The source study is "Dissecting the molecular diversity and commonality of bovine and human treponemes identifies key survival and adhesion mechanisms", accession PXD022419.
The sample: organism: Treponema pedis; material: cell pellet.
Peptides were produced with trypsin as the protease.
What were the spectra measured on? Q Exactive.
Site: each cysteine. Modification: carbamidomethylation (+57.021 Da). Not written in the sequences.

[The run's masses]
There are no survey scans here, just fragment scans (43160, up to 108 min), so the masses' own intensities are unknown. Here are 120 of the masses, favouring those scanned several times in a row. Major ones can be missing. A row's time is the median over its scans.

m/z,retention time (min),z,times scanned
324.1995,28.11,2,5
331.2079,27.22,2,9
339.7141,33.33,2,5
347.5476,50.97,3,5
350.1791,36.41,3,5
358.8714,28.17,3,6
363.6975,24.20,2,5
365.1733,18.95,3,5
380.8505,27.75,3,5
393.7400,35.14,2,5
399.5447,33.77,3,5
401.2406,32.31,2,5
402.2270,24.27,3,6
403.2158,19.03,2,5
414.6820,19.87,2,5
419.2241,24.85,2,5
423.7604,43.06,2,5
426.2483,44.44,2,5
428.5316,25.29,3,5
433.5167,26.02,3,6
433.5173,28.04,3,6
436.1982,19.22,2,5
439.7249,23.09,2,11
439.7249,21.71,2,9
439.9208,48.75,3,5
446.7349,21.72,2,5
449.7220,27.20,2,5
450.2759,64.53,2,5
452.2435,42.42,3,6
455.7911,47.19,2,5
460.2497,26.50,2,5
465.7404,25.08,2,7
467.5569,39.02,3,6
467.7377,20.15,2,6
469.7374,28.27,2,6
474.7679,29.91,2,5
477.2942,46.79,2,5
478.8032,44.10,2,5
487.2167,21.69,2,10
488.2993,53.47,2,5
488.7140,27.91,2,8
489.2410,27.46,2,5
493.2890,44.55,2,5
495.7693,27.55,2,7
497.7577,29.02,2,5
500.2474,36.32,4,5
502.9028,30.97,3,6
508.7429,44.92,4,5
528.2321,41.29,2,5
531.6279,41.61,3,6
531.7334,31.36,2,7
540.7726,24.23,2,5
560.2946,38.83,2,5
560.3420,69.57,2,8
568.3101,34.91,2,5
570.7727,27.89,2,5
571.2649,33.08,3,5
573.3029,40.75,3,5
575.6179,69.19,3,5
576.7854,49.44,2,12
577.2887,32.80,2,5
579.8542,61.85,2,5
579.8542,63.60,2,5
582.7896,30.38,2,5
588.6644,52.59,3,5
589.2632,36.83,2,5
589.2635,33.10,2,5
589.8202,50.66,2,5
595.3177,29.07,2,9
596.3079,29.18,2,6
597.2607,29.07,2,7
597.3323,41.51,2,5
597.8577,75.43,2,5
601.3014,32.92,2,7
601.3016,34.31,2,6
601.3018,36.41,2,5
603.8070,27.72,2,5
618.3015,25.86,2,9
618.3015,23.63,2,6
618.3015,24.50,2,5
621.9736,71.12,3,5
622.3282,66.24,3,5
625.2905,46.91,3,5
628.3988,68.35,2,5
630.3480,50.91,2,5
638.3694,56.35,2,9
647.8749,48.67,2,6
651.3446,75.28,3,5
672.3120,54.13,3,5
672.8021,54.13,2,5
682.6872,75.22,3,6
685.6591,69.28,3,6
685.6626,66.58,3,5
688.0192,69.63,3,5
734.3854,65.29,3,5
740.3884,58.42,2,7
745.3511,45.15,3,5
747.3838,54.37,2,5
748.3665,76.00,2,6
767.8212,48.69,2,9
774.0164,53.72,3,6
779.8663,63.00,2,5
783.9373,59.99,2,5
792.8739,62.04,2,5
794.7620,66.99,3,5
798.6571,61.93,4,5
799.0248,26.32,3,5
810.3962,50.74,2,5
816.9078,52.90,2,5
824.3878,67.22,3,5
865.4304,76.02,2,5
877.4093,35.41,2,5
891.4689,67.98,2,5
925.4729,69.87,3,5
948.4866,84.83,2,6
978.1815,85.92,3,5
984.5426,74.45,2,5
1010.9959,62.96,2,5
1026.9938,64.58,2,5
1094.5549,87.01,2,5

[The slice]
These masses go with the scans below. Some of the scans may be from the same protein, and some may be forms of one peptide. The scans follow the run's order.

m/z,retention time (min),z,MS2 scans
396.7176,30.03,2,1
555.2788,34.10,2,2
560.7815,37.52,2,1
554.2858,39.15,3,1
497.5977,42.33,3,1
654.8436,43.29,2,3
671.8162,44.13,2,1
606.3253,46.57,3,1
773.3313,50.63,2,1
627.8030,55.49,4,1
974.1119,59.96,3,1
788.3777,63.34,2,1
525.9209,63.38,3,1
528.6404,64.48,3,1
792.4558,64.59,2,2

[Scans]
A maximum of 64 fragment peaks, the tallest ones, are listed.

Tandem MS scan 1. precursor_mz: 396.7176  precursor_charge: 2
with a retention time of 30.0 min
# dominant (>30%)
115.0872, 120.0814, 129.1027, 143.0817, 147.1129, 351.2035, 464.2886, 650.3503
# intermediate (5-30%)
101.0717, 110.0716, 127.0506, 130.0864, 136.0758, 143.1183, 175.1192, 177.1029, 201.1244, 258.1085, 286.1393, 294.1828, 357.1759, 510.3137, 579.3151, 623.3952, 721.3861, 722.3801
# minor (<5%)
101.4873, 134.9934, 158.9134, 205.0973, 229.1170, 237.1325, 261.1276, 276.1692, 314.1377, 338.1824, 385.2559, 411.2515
Match: AAADLGFK (secure, 99%)
From: Imidazolonepropionase (hutI, S5ZYQ6, Treponema pedis)
Fragment matches: a2 at 115.0872 | y4 at 464.2886 | y6 at 650.3503 | b2 at 143.0817 | y3 at 351.2035 | y1-18 at 129.1027 | y1 at 147.1129 | F immonium at 120.0814 | y1-17 at 130.0864 | y5 at 579.3151 | y2 at 294.1828 | int. DLG at 286.1393 | int. GF-28 at 177.1029 | int. AAD at 258.1085 | y7 at 721.3861 | int. ADLG at 357.1759 | int. DL-28 at 201.1244 | int. GF at 205.0973 | y2-18 at 276.1692 | int. DL at 229.1170

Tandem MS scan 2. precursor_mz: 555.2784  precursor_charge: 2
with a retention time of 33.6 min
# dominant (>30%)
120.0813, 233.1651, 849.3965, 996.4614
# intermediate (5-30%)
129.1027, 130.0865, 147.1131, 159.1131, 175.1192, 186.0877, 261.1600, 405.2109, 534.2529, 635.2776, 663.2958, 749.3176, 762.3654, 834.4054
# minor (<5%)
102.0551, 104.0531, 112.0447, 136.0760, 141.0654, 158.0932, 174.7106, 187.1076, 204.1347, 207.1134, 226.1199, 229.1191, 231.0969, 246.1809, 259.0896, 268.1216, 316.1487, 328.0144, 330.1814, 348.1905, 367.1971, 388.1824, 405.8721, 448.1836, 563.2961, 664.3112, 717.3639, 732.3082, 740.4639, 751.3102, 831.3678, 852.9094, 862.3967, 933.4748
Match: IFSVEETER (secure, 99%)
From: Imidazolonepropionase (hutI, S5ZYQ6, Treponema pedis)
Fragment matches: y7 at 849.3965 | F immonium at 120.0813 | a2 at 233.1651 | y8 at 996.4614 | y5 at 663.2958 | y1 at 175.1192 | y4 at 534.2529 | y6 at 762.3654 | b2 at 261.1600 | y3 at 405.2109 | int. SV-28 at 159.1131 | y1-17 at 158.0932 | b3-18 at 330.1814 | y3-17 at 388.1824 | int. SV at 187.1076 | b3 at 348.1905 | int. ET at 231.0969 | int. VE at 229.1191 | int. SVE at 316.1487 | E immonium at 102.0551

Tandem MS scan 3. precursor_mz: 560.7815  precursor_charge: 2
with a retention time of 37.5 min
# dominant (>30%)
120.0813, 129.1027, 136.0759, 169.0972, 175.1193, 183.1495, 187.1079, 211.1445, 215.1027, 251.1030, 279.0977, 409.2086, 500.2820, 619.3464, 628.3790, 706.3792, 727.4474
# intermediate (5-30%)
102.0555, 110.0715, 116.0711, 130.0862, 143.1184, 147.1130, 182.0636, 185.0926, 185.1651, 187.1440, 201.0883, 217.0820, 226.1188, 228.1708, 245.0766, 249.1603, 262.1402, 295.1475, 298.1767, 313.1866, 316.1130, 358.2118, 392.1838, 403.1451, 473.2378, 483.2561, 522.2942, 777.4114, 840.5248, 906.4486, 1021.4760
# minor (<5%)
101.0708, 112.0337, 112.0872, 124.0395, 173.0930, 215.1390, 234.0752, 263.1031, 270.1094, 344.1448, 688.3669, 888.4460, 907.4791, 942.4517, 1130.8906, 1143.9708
Match: VDEASPLFDK (secure, 99%)
From: a variant or close relative of Uncharacterized protein (TPHV1_40128, A0A0B7H068, Treponema phagedenis)
Fragment matches: y1-18 at 129.1027 | y5 at 619.3464 | y3 at 409.2086 | a2 at 187.1079 | b2 at 215.1027 | y6 at 706.3792 | F immonium at 120.0813 | int. PLFD at 473.2378 | y9 at 1021.4760 | y1 at 147.1130 | y2 at 262.1402 | E immonium at 102.0555 | y8 at 906.4486 | y7 at 777.4114 | y1-17 at 130.0862 | int. SPL at 298.1767 | int. DEA at 316.1130 | y3-17 at 392.1838 | int. PLF at 358.2118 | y4 at 522.2942 | int. DEAS at 403.1451 | b3 at 344.1448 | y8-18 at 888.4460 | y6-18 at 688.3669

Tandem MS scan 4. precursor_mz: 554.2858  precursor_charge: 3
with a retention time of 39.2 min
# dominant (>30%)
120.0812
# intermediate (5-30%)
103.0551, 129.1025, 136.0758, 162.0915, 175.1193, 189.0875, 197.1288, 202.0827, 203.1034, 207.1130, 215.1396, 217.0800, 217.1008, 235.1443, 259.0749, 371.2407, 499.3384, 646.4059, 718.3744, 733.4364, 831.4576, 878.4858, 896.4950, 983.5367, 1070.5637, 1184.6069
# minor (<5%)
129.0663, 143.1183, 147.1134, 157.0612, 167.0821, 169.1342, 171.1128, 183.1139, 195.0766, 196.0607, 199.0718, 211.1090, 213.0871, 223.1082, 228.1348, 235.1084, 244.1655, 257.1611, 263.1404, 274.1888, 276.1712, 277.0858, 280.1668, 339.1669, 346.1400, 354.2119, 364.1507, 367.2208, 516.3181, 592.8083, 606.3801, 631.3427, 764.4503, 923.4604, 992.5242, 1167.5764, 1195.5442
Match: FSEINSSYSFKPVR (secure, 99%)
From: Acid phosphatase/vanadium-dependenthaloperoxidase related protein (TPE_2442, S6A4Y4, Treponema pedis)
Fragment matches: F immonium at 120.0812 | y6 at 733.4364 | Y immonium at 136.0758 | y3 at 371.2407 | y10 at 1184.6069 | y9 at 1070.5637 | a2 at 207.1130 | y1 at 175.1193 | y7 at 896.4950 | y8 at 983.5367 | y5 at 646.4059 | int. PV at 197.1288 | y4 at 499.3384 | int. NS at 202.0827 | y7-18 at 878.4858 | b2 at 235.1084 | y10^2 at 592.8083 | b3-18 at 346.1400 | int. IN at 228.1348 | y2 at 274.1888 | y10-17 at 1167.5764 | y3-17 at 354.2119 | b3 at 364.1507 | int. FK at 276.1712 | y6^2 at 367.2208 | int. PV-28 at 169.1342 | y2-17 at 257.1611
Looks chimeric with: EM[Oxidation]ISDELVR/2 at m/z 554.27, with b2 at 277.0858 | y4 at 516.3181 | y5 at 631.3427 | y6 at 718.3744 | y7 at 831.4576

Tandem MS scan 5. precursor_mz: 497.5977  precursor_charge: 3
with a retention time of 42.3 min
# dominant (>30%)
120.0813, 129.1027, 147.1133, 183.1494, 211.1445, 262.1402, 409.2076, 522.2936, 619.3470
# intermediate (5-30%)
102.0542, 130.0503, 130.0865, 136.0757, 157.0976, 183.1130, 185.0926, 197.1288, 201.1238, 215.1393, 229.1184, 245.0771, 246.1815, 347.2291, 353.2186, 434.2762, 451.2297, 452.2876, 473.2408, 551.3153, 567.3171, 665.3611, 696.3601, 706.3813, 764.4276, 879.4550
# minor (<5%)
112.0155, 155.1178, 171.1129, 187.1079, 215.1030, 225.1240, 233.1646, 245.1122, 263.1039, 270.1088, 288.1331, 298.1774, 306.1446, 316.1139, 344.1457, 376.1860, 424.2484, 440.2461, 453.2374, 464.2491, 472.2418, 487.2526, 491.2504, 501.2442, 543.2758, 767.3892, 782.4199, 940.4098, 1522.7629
Compared with scan 3, this peptide measures about 370.22 Da heavier. Recurring here: that scan's y1, y2, y3, y4, y5 and y6.
Match: ELKVDEASPLFDK (secure, 99%)
From: a variant or close relative of Uncharacterized protein (TPHV1_40128, A0A0B7H068, Treponema phagedenis)
Fragment matches: y5 at 619.3470 | y1-18 at 129.1027 | y3 at 409.2076 | int. PL-28 at 183.1494 | y1 at 147.1133 | int. PL at 211.1445 | y2 at 262.1402 | y4 at 522.2936 | F immonium at 120.0813 | y1-17 at 130.0865 | b5-18 at 567.3171 | b4-18 at 452.2876 | int. PLFD at 473.2408 | a1 at 102.0542 | a2 at 215.1393 | y6 at 706.3813 | b6-18 at 696.3601 | int. SP at 185.0926 | int. SP-28 at 157.0976 | int. DE at 245.0771 | b3-18 at 353.2186 | int. VD at 215.1030 | b2-18 at 225.1240 | int. VD-28 at 187.1079 | int. FD at 263.1039 | y2-17 at 245.1122 | int. LFD at 376.1860 | int. KVDE at 472.2418 | int. SPL at 298.1774 | b7-18 at 767.3892 | int. VDE at 344.1457 | int. DEA at 316.1139
Looks chimeric with: LDVNGFTVK/2 at m/z 496.78, with b2 at 229.1184 | y2 at 246.1815 | y3 at 347.2291 | y6 at 665.3611 | y7 at 764.4276 | y8 at 879.4550

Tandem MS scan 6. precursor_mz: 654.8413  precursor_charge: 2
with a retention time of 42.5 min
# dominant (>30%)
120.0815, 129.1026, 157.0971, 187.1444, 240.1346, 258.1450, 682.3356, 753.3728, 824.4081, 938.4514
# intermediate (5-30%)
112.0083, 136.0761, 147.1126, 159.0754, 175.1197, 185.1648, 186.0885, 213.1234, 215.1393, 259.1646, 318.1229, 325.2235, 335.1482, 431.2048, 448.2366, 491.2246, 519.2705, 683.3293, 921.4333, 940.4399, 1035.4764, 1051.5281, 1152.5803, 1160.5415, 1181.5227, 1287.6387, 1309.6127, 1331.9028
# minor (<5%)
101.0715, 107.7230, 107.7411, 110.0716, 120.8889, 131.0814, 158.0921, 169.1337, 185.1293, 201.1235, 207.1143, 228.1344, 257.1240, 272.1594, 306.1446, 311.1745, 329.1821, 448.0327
Match: GVTLNAAYAICR (secure, 99%)
From: Imidazolonepropionase (hutI, S5ZYQ6, Treponema pedis)
Fragment matches: y8 at 938.4514 | y6 at 753.3728 | a2 at 129.1026 | y7 at 824.4081 | y5 at 682.3356 | int. TL-28 at 187.1444 | b3-18 at 240.1346 | b2 at 157.0971 | b3 at 258.1450 | y4 at 519.2705 | y1 at 175.1197 | y9 at 1051.5281 | Y immonium at 136.0761 | y2-17 at 318.1229 | y10 at 1152.5803 | int. TL at 215.1393 | y2 at 335.1482 | y8-17 at 921.4333 | y3-17 at 431.2048 | y3 at 448.2366 | int. NA at 186.0885 | int. AI at 185.1293 | int. LN at 228.1344 | int. AAY at 306.1446 | int. TLN at 329.1821 | int. NAA at 257.1240 | y1-17 at 158.0921 | int. VT at 201.1235

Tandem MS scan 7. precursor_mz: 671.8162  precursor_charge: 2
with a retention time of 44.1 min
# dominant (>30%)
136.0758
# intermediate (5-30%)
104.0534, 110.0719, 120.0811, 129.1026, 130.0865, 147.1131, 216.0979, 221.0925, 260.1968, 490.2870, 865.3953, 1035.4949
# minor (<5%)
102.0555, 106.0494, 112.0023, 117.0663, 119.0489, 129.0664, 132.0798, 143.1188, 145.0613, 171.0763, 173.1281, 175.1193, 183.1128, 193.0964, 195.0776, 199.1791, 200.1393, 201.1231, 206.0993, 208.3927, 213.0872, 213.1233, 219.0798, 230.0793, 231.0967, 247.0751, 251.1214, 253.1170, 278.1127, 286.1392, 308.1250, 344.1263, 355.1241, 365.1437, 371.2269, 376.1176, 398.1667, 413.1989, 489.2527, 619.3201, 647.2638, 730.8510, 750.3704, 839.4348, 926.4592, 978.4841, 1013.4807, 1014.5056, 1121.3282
Match: SGYGLDMETEIK (secure, 99%)
From: Imidazolonepropionase (hutI, S5ZYQ6, Treponema pedis)
Fragment matches: Y immonium at 136.0758 | y1-18 at 129.1026 | y2 at 260.1968 | y7 at 865.3953 | y1 at 147.1131 | y9 at 1035.4949 | M immonium at 104.0534 | y4 at 490.2870 | int. GY at 221.0925 | y1-17 at 130.0865 | y6 at 750.3704 | int. ET at 231.0967 | int. DME at 376.1176 | y3-18 at 371.2269 | y8 at 978.4841 | int. GLD at 286.1392 | b4 at 365.1437 | int. DM at 247.0751 | int. GYG at 278.1127 | int. GY-28 at 193.0964 | y5 at 619.3201 | E immonium at 102.0555 | b3 at 308.1250 | int. DM-28 at 219.0798 | int. ET-18 at 213.0872 | a2 at 117.0663 | b2 at 145.0613

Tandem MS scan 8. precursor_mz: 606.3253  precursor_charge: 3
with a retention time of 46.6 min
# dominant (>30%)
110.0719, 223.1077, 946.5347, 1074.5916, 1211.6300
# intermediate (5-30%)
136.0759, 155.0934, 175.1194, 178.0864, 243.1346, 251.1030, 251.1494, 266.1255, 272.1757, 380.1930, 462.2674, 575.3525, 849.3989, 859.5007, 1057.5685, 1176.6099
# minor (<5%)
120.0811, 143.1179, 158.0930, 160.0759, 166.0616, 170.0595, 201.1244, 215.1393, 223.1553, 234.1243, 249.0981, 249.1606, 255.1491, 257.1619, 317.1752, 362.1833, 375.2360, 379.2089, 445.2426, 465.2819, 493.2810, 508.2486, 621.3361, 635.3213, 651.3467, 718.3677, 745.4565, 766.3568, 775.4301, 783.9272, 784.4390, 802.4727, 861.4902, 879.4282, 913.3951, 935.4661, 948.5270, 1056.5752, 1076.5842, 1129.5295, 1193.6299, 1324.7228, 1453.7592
Match: SYIEIHQSGGGILSTVR (secure, 99%)
From: Imidazolonepropionase (hutI, S5ZYQ6, Treponema pedis)
Fragment matches: a2 at 223.1077 | y10 at 946.5347 | H immonium at 110.0719 | y11 at 1074.5916 | Y immonium at 136.0759 | y5 at 575.3525 | y4 at 462.2674 | b2 at 251.1030 | y9 at 859.5007 | y1 at 175.1194 | int. HQ at 266.1255 | int. IE at 243.1346 | y11-17 at 1057.5685 | int. EIH at 380.1930 | int. IH at 251.1494 | b11 at 1129.5295 | int. IE-28 at 215.1393 | int. IH-28 at 223.1553 | y15^2 at 783.9272 | y8 at 802.4727 | int. EIH-18 at 362.1833 | y12-18 at 1193.6299 | y2-17 at 257.1619 | y3 at 375.2360 | int. IHQ at 379.2089 | y11-18 at 1056.5752 | y13 at 1324.7228 | y7 at 745.4565 | y1-17 at 158.0930 | int. LS at 201.1244 | b9^2 at 508.2486 | y4-17 at 445.2426 | int. IEIH at 493.2810

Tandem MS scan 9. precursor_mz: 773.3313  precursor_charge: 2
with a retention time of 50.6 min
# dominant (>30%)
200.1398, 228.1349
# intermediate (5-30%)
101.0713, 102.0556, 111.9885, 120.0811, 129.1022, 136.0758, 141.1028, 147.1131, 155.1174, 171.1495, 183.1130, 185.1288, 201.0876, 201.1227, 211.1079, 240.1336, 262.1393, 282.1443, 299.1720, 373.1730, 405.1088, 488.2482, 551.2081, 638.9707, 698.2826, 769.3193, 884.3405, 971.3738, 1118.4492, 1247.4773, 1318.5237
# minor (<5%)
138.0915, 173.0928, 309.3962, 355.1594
Match: NLAEFSDAFCEDK (secure, 99%)
From: Imidazolonepropionase (hutI, S5ZYQ6, Treponema pedis)
Fragment matches: a2 at 200.1398 | b2 at 228.1349 | F immonium at 120.0811 | y4 at 551.2081 | b3 at 299.1720 | y11 at 1318.5237 | y9 at 1118.4492 | y8 at 971.3738 | y5 at 698.2826 | y6 at 769.3193 | b2-17 at 211.1079 | y10 at 1247.4773 | int. CED at 405.1088 | y1 at 147.1131 | y1-18 at 129.1022 | int. AE at 201.0876 | int. LA at 185.1288 | y7 at 884.3405 | y2 at 262.1393 | E immonium at 102.0556 | b3-17 at 282.1443 | y3-18 at 373.1730 | int. AE-28 at 173.0928

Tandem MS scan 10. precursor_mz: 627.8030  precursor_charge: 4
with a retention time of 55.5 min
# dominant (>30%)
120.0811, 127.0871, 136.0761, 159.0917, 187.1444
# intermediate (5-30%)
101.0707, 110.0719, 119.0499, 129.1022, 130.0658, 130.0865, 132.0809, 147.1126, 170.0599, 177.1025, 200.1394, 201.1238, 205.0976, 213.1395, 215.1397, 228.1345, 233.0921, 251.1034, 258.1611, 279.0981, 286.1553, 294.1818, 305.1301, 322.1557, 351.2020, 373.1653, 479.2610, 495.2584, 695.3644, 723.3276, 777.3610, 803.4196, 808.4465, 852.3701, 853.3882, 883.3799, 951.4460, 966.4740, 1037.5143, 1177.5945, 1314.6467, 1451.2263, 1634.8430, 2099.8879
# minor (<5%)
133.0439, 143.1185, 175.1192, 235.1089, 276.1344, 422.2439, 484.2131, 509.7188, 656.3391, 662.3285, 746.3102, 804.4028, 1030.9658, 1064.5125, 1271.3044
Match: VWYDFSSTHAHLIVEDEGAGFK (secure, 99%)
From: a variant or close relative of Uncharacterized protein (TPHV1_40128, A0A0B7H068, Treponema phagedenis)
Fragment matches: Y immonium at 136.0761 | F immonium at 120.0811 | W immonium at 159.0917 | a2 at 258.1611 | H immonium at 110.0719 | y9 at 951.4460 | b2 at 286.1553 | int. YD at 279.0981 | y5 at 479.2610 | y1-18 at 129.1022 | y3 at 351.2020 | y8 at 852.3701 | int. GF at 205.0976 | y1 at 147.1126 | y7 at 723.3276 | int. YD-28 at 251.1034 | y2 at 294.1818 | y11 at 1177.5945 | y12 at 1314.6467 | y15-18^2 at 803.4196 | int. GF-28 at 177.1025 | y1-17 at 130.0865 | y10 at 1064.5125 | y4 at 422.2439 | int. AGF at 276.1344 | int. FS at 235.1089

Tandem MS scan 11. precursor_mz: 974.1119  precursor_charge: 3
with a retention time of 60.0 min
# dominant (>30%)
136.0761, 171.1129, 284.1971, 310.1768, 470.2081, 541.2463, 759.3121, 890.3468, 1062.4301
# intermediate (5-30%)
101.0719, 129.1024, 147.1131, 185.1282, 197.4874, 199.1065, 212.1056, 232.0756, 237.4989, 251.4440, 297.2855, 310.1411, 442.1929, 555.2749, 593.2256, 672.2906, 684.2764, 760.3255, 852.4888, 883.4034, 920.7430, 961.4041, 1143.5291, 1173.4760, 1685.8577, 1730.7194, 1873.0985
Match: VAIATDYNPGSSPTENLQTAMSMACYK (probable, 90%)
From: Imidazolonepropionase (hutI, S5ZYQ6, Treponema pedis)
Fragment matches: y9 at 1062.4301 | y3 at 470.2081 | b2 at 171.1129 | y2 at 310.1768 | y6 at 759.3121 | y4 at 541.2463 | Y immonium at 136.0761 | b3 at 284.1971 | y7 at 890.3468 | y8 at 961.4041 | y10-17 at 1173.4760 | int. PTEN at 442.1929 | y1-18 at 129.1024 | y1 at 147.1131 | int. AC at 232.0756 | y5 at 672.2906 | int. AI at 185.1282 | int. NP at 212.1056 | int. PT at 199.1065 | int. PTENL at 555.2749 | Q immonium at 101.0719

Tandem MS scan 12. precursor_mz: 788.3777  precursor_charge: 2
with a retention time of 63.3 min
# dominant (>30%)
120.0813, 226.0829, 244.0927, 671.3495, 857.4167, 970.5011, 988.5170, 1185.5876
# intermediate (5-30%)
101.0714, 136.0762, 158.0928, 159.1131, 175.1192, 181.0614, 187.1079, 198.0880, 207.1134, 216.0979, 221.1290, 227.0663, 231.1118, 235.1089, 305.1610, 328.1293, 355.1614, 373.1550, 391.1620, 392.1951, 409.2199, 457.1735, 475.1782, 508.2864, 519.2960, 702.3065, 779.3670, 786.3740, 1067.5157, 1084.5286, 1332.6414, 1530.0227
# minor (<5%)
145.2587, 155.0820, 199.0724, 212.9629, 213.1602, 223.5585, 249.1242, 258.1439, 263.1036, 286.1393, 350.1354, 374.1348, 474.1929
Match: QDFTNLADYVSFR (secure, 99%)
From: a variant or close relative of Uncharacterized protein (TPHV1_40128, A0A0B7H068, Treponema phagedenis)
Fragment matches: y5 at 671.3495 | F immonium at 120.0813 | y7 at 857.4167 | y10 at 1185.5876 | b2-18 at 226.0829 | y8 at 970.5011 | b2 at 244.0927 | y9 at 1084.5286 | y3 at 409.2199 | y1 at 175.1192 | y6 at 786.3740 | a2 at 216.0979 | int. VS at 187.1079 | Y immonium at 136.0762 | b3 at 391.1620 | int. VS-28 at 159.1131 | b2-17 at 227.0663 | a1 at 101.0714 | prec-18^2 at 779.3670 | y11 at 1332.6414 | int. SF at 235.1089 | b3-18 at 373.1550 | int. FT-18 at 231.1118 | y1-17 at 158.0928 | b6-17 at 702.3065 | int. FT-28 at 221.1290 | y2-17 at 305.1610 | y9-17 at 1067.5157 | y4 at 508.2864 | b4-17 at 475.1782 | y3-17 at 392.1951 | int. SF-28 at 207.1134 | b3-17 at 374.1348 | int. ADY at 350.1354 | int. DF at 263.1036 | b4-18 at 474.1929 | int. FT at 249.1242

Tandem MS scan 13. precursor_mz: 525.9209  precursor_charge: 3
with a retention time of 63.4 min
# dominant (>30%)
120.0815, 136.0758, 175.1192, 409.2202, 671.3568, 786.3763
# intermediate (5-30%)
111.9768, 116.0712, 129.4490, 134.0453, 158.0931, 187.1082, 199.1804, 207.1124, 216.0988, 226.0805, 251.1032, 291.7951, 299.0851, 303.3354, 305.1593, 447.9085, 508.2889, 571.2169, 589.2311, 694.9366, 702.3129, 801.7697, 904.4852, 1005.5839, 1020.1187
Same neutral mass as scan 12, in a different charge state and at about the same time. The peaks in common include that scan's y1, y3, y4, y5 and y6.
Match: QDFTNLADYVSFR (probable, 90%)
From: a variant or close relative of Uncharacterized protein (TPHV1_40128, A0A0B7H068, Treponema phagedenis)
Fragment matches: y6 at 786.3763 | Y immonium at 136.0758 | F immonium at 120.0815 | y5 at 671.3568 | y3 at 409.2202 | y1 at 175.1192 | y4 at 508.2889 | a2 at 216.0988 | y2-17 at 305.1593 | y1-17 at 158.0931 | b6-17 at 702.3129 | b5-17 at 589.2311 | b2-18 at 226.0805 | int. VS at 187.1082

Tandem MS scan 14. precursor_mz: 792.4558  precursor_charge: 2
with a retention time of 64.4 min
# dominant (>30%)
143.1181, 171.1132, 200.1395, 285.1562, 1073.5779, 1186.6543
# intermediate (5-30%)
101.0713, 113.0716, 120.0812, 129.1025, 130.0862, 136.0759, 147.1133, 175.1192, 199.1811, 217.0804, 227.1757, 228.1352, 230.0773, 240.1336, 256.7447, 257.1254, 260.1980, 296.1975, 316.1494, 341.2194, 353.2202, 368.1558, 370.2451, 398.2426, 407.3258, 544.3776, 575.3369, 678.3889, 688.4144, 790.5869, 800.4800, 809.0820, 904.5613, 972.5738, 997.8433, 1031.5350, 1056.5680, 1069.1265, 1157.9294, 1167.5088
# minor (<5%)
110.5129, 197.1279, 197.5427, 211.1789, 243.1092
Match: GINLLEQQISEVIK (secure, 99%)
From: a variant or close relative of Uncharacterized protein (TPHV1_40128, A0A0B7H068, Treponema phagedenis)
Fragment matches: b3 at 285.1562 | a2 at 143.1181 | y9 at 1073.5779 | int. IN-28 at 200.1395 | b2 at 171.1132 | y10 at 1186.6543 | y1 at 147.1133 | y5 at 575.3369 | int. IN at 228.1352 | y2 at 260.1980 | y1-18 at 129.1025 | y9-17 at 1056.5680 | b4 at 398.2426 | y1-17 at 130.0862 | int. INL at 341.2194 | a4 at 370.2451 | int. SEV at 316.1494 | int. LL at 227.1757 | y6 at 688.4144 | int. LL-28 at 199.1811 | Q immonium at 101.0713 | int. SE at 217.0804 | int. QQ at 257.1254

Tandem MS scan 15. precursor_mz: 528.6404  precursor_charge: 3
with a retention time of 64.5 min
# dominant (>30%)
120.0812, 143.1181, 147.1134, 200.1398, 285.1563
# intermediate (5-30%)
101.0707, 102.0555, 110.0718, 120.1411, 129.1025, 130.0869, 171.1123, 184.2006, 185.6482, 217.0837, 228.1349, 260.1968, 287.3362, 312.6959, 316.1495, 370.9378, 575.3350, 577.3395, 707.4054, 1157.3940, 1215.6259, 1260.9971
Same neutral mass as scan 14, at another charge and at about the same time. Shared peaks include that scan's b2, b3, y1, y2 and y5.
Match: GINLLEQQISEVIK (probable, 90%)
From: a variant or close relative of Uncharacterized protein (TPHV1_40128, A0A0B7H068, Treponema phagedenis)
Fragment matches: a2 at 143.1181 | int. IN-28 at 200.1398 | b3 at 285.1563 | y1 at 147.1134 | y2 at 260.1968 | y5 at 575.3350 | y1-18 at 129.1025 | int. SE at 217.0837 | E immonium at 102.0555 | y12^2 at 707.4054 | Q immonium at 101.0707 | int. SEV at 316.1495 | int. IN at 228.1349 | y1-17 at 130.0869 | b2 at 171.1123

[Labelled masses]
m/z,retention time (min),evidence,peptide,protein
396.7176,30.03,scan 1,AAADLGFK,hutI
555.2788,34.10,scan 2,IFSVEETER,hutI
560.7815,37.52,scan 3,VDEASPLFDK,a variant or close relative of Uncharacterized protein (A0A0B7H068)
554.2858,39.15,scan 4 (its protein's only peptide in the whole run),FSEINSSYSFKPVR,Acid phosphatase/vanadium-dependenthaloperoxidase related protein (S6A4Y4) (rests on one peptide)
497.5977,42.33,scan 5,ELKVDEASPLFDK,a variant or close relative of Uncharacterized protein (A0A0B7H068)
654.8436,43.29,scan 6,GVTLNAAYAICR,hutI
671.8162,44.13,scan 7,SGYGLDMETEIK,hutI
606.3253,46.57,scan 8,SYIEIHQSGGGILSTVR,hutI
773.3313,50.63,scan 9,NLAEFSDAFCEDK,hutI
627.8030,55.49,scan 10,VWYDFSSTHAHLIVEDEGAGFK,a variant or close relative of Uncharacterized protein (A0A0B7H068)
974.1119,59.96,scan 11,VAIATDYNPGSSPTENLQTAMSMACYK,hutI
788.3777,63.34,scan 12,QDFTNLADYVSFR,a variant or close relative of Uncharacterized protein (A0A0B7H068)
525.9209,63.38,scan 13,QDFTNLADYVSFR,a variant or close relative of Uncharacterized protein (A0A0B7H068)
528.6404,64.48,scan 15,GINLLEQQISEVIK,a variant or close relative of Uncharacterized protein (A0A0B7H068)
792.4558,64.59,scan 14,GINLLEQQISEVIK,a variant or close relative of Uncharacterized protein (A0A0B7H068)

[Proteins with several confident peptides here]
- Scans 1, 2, 6, 7, 8, 9 and 11: 7 peptides of Imidazolonepropionase (hutI, S5ZYQ6, Treponema pedis). These scans cover residues 87-103, 136-147, 200-221, 225-232, 306-332 and 343-354 of its 405 residues.
- Scans 3, 5, 10, 12, 13, 14 and 15: 5 peptides of Uncharacterized protein (TPHV1_40128, A0A0B7H068, Treponema phagedenis) or of its close relatives.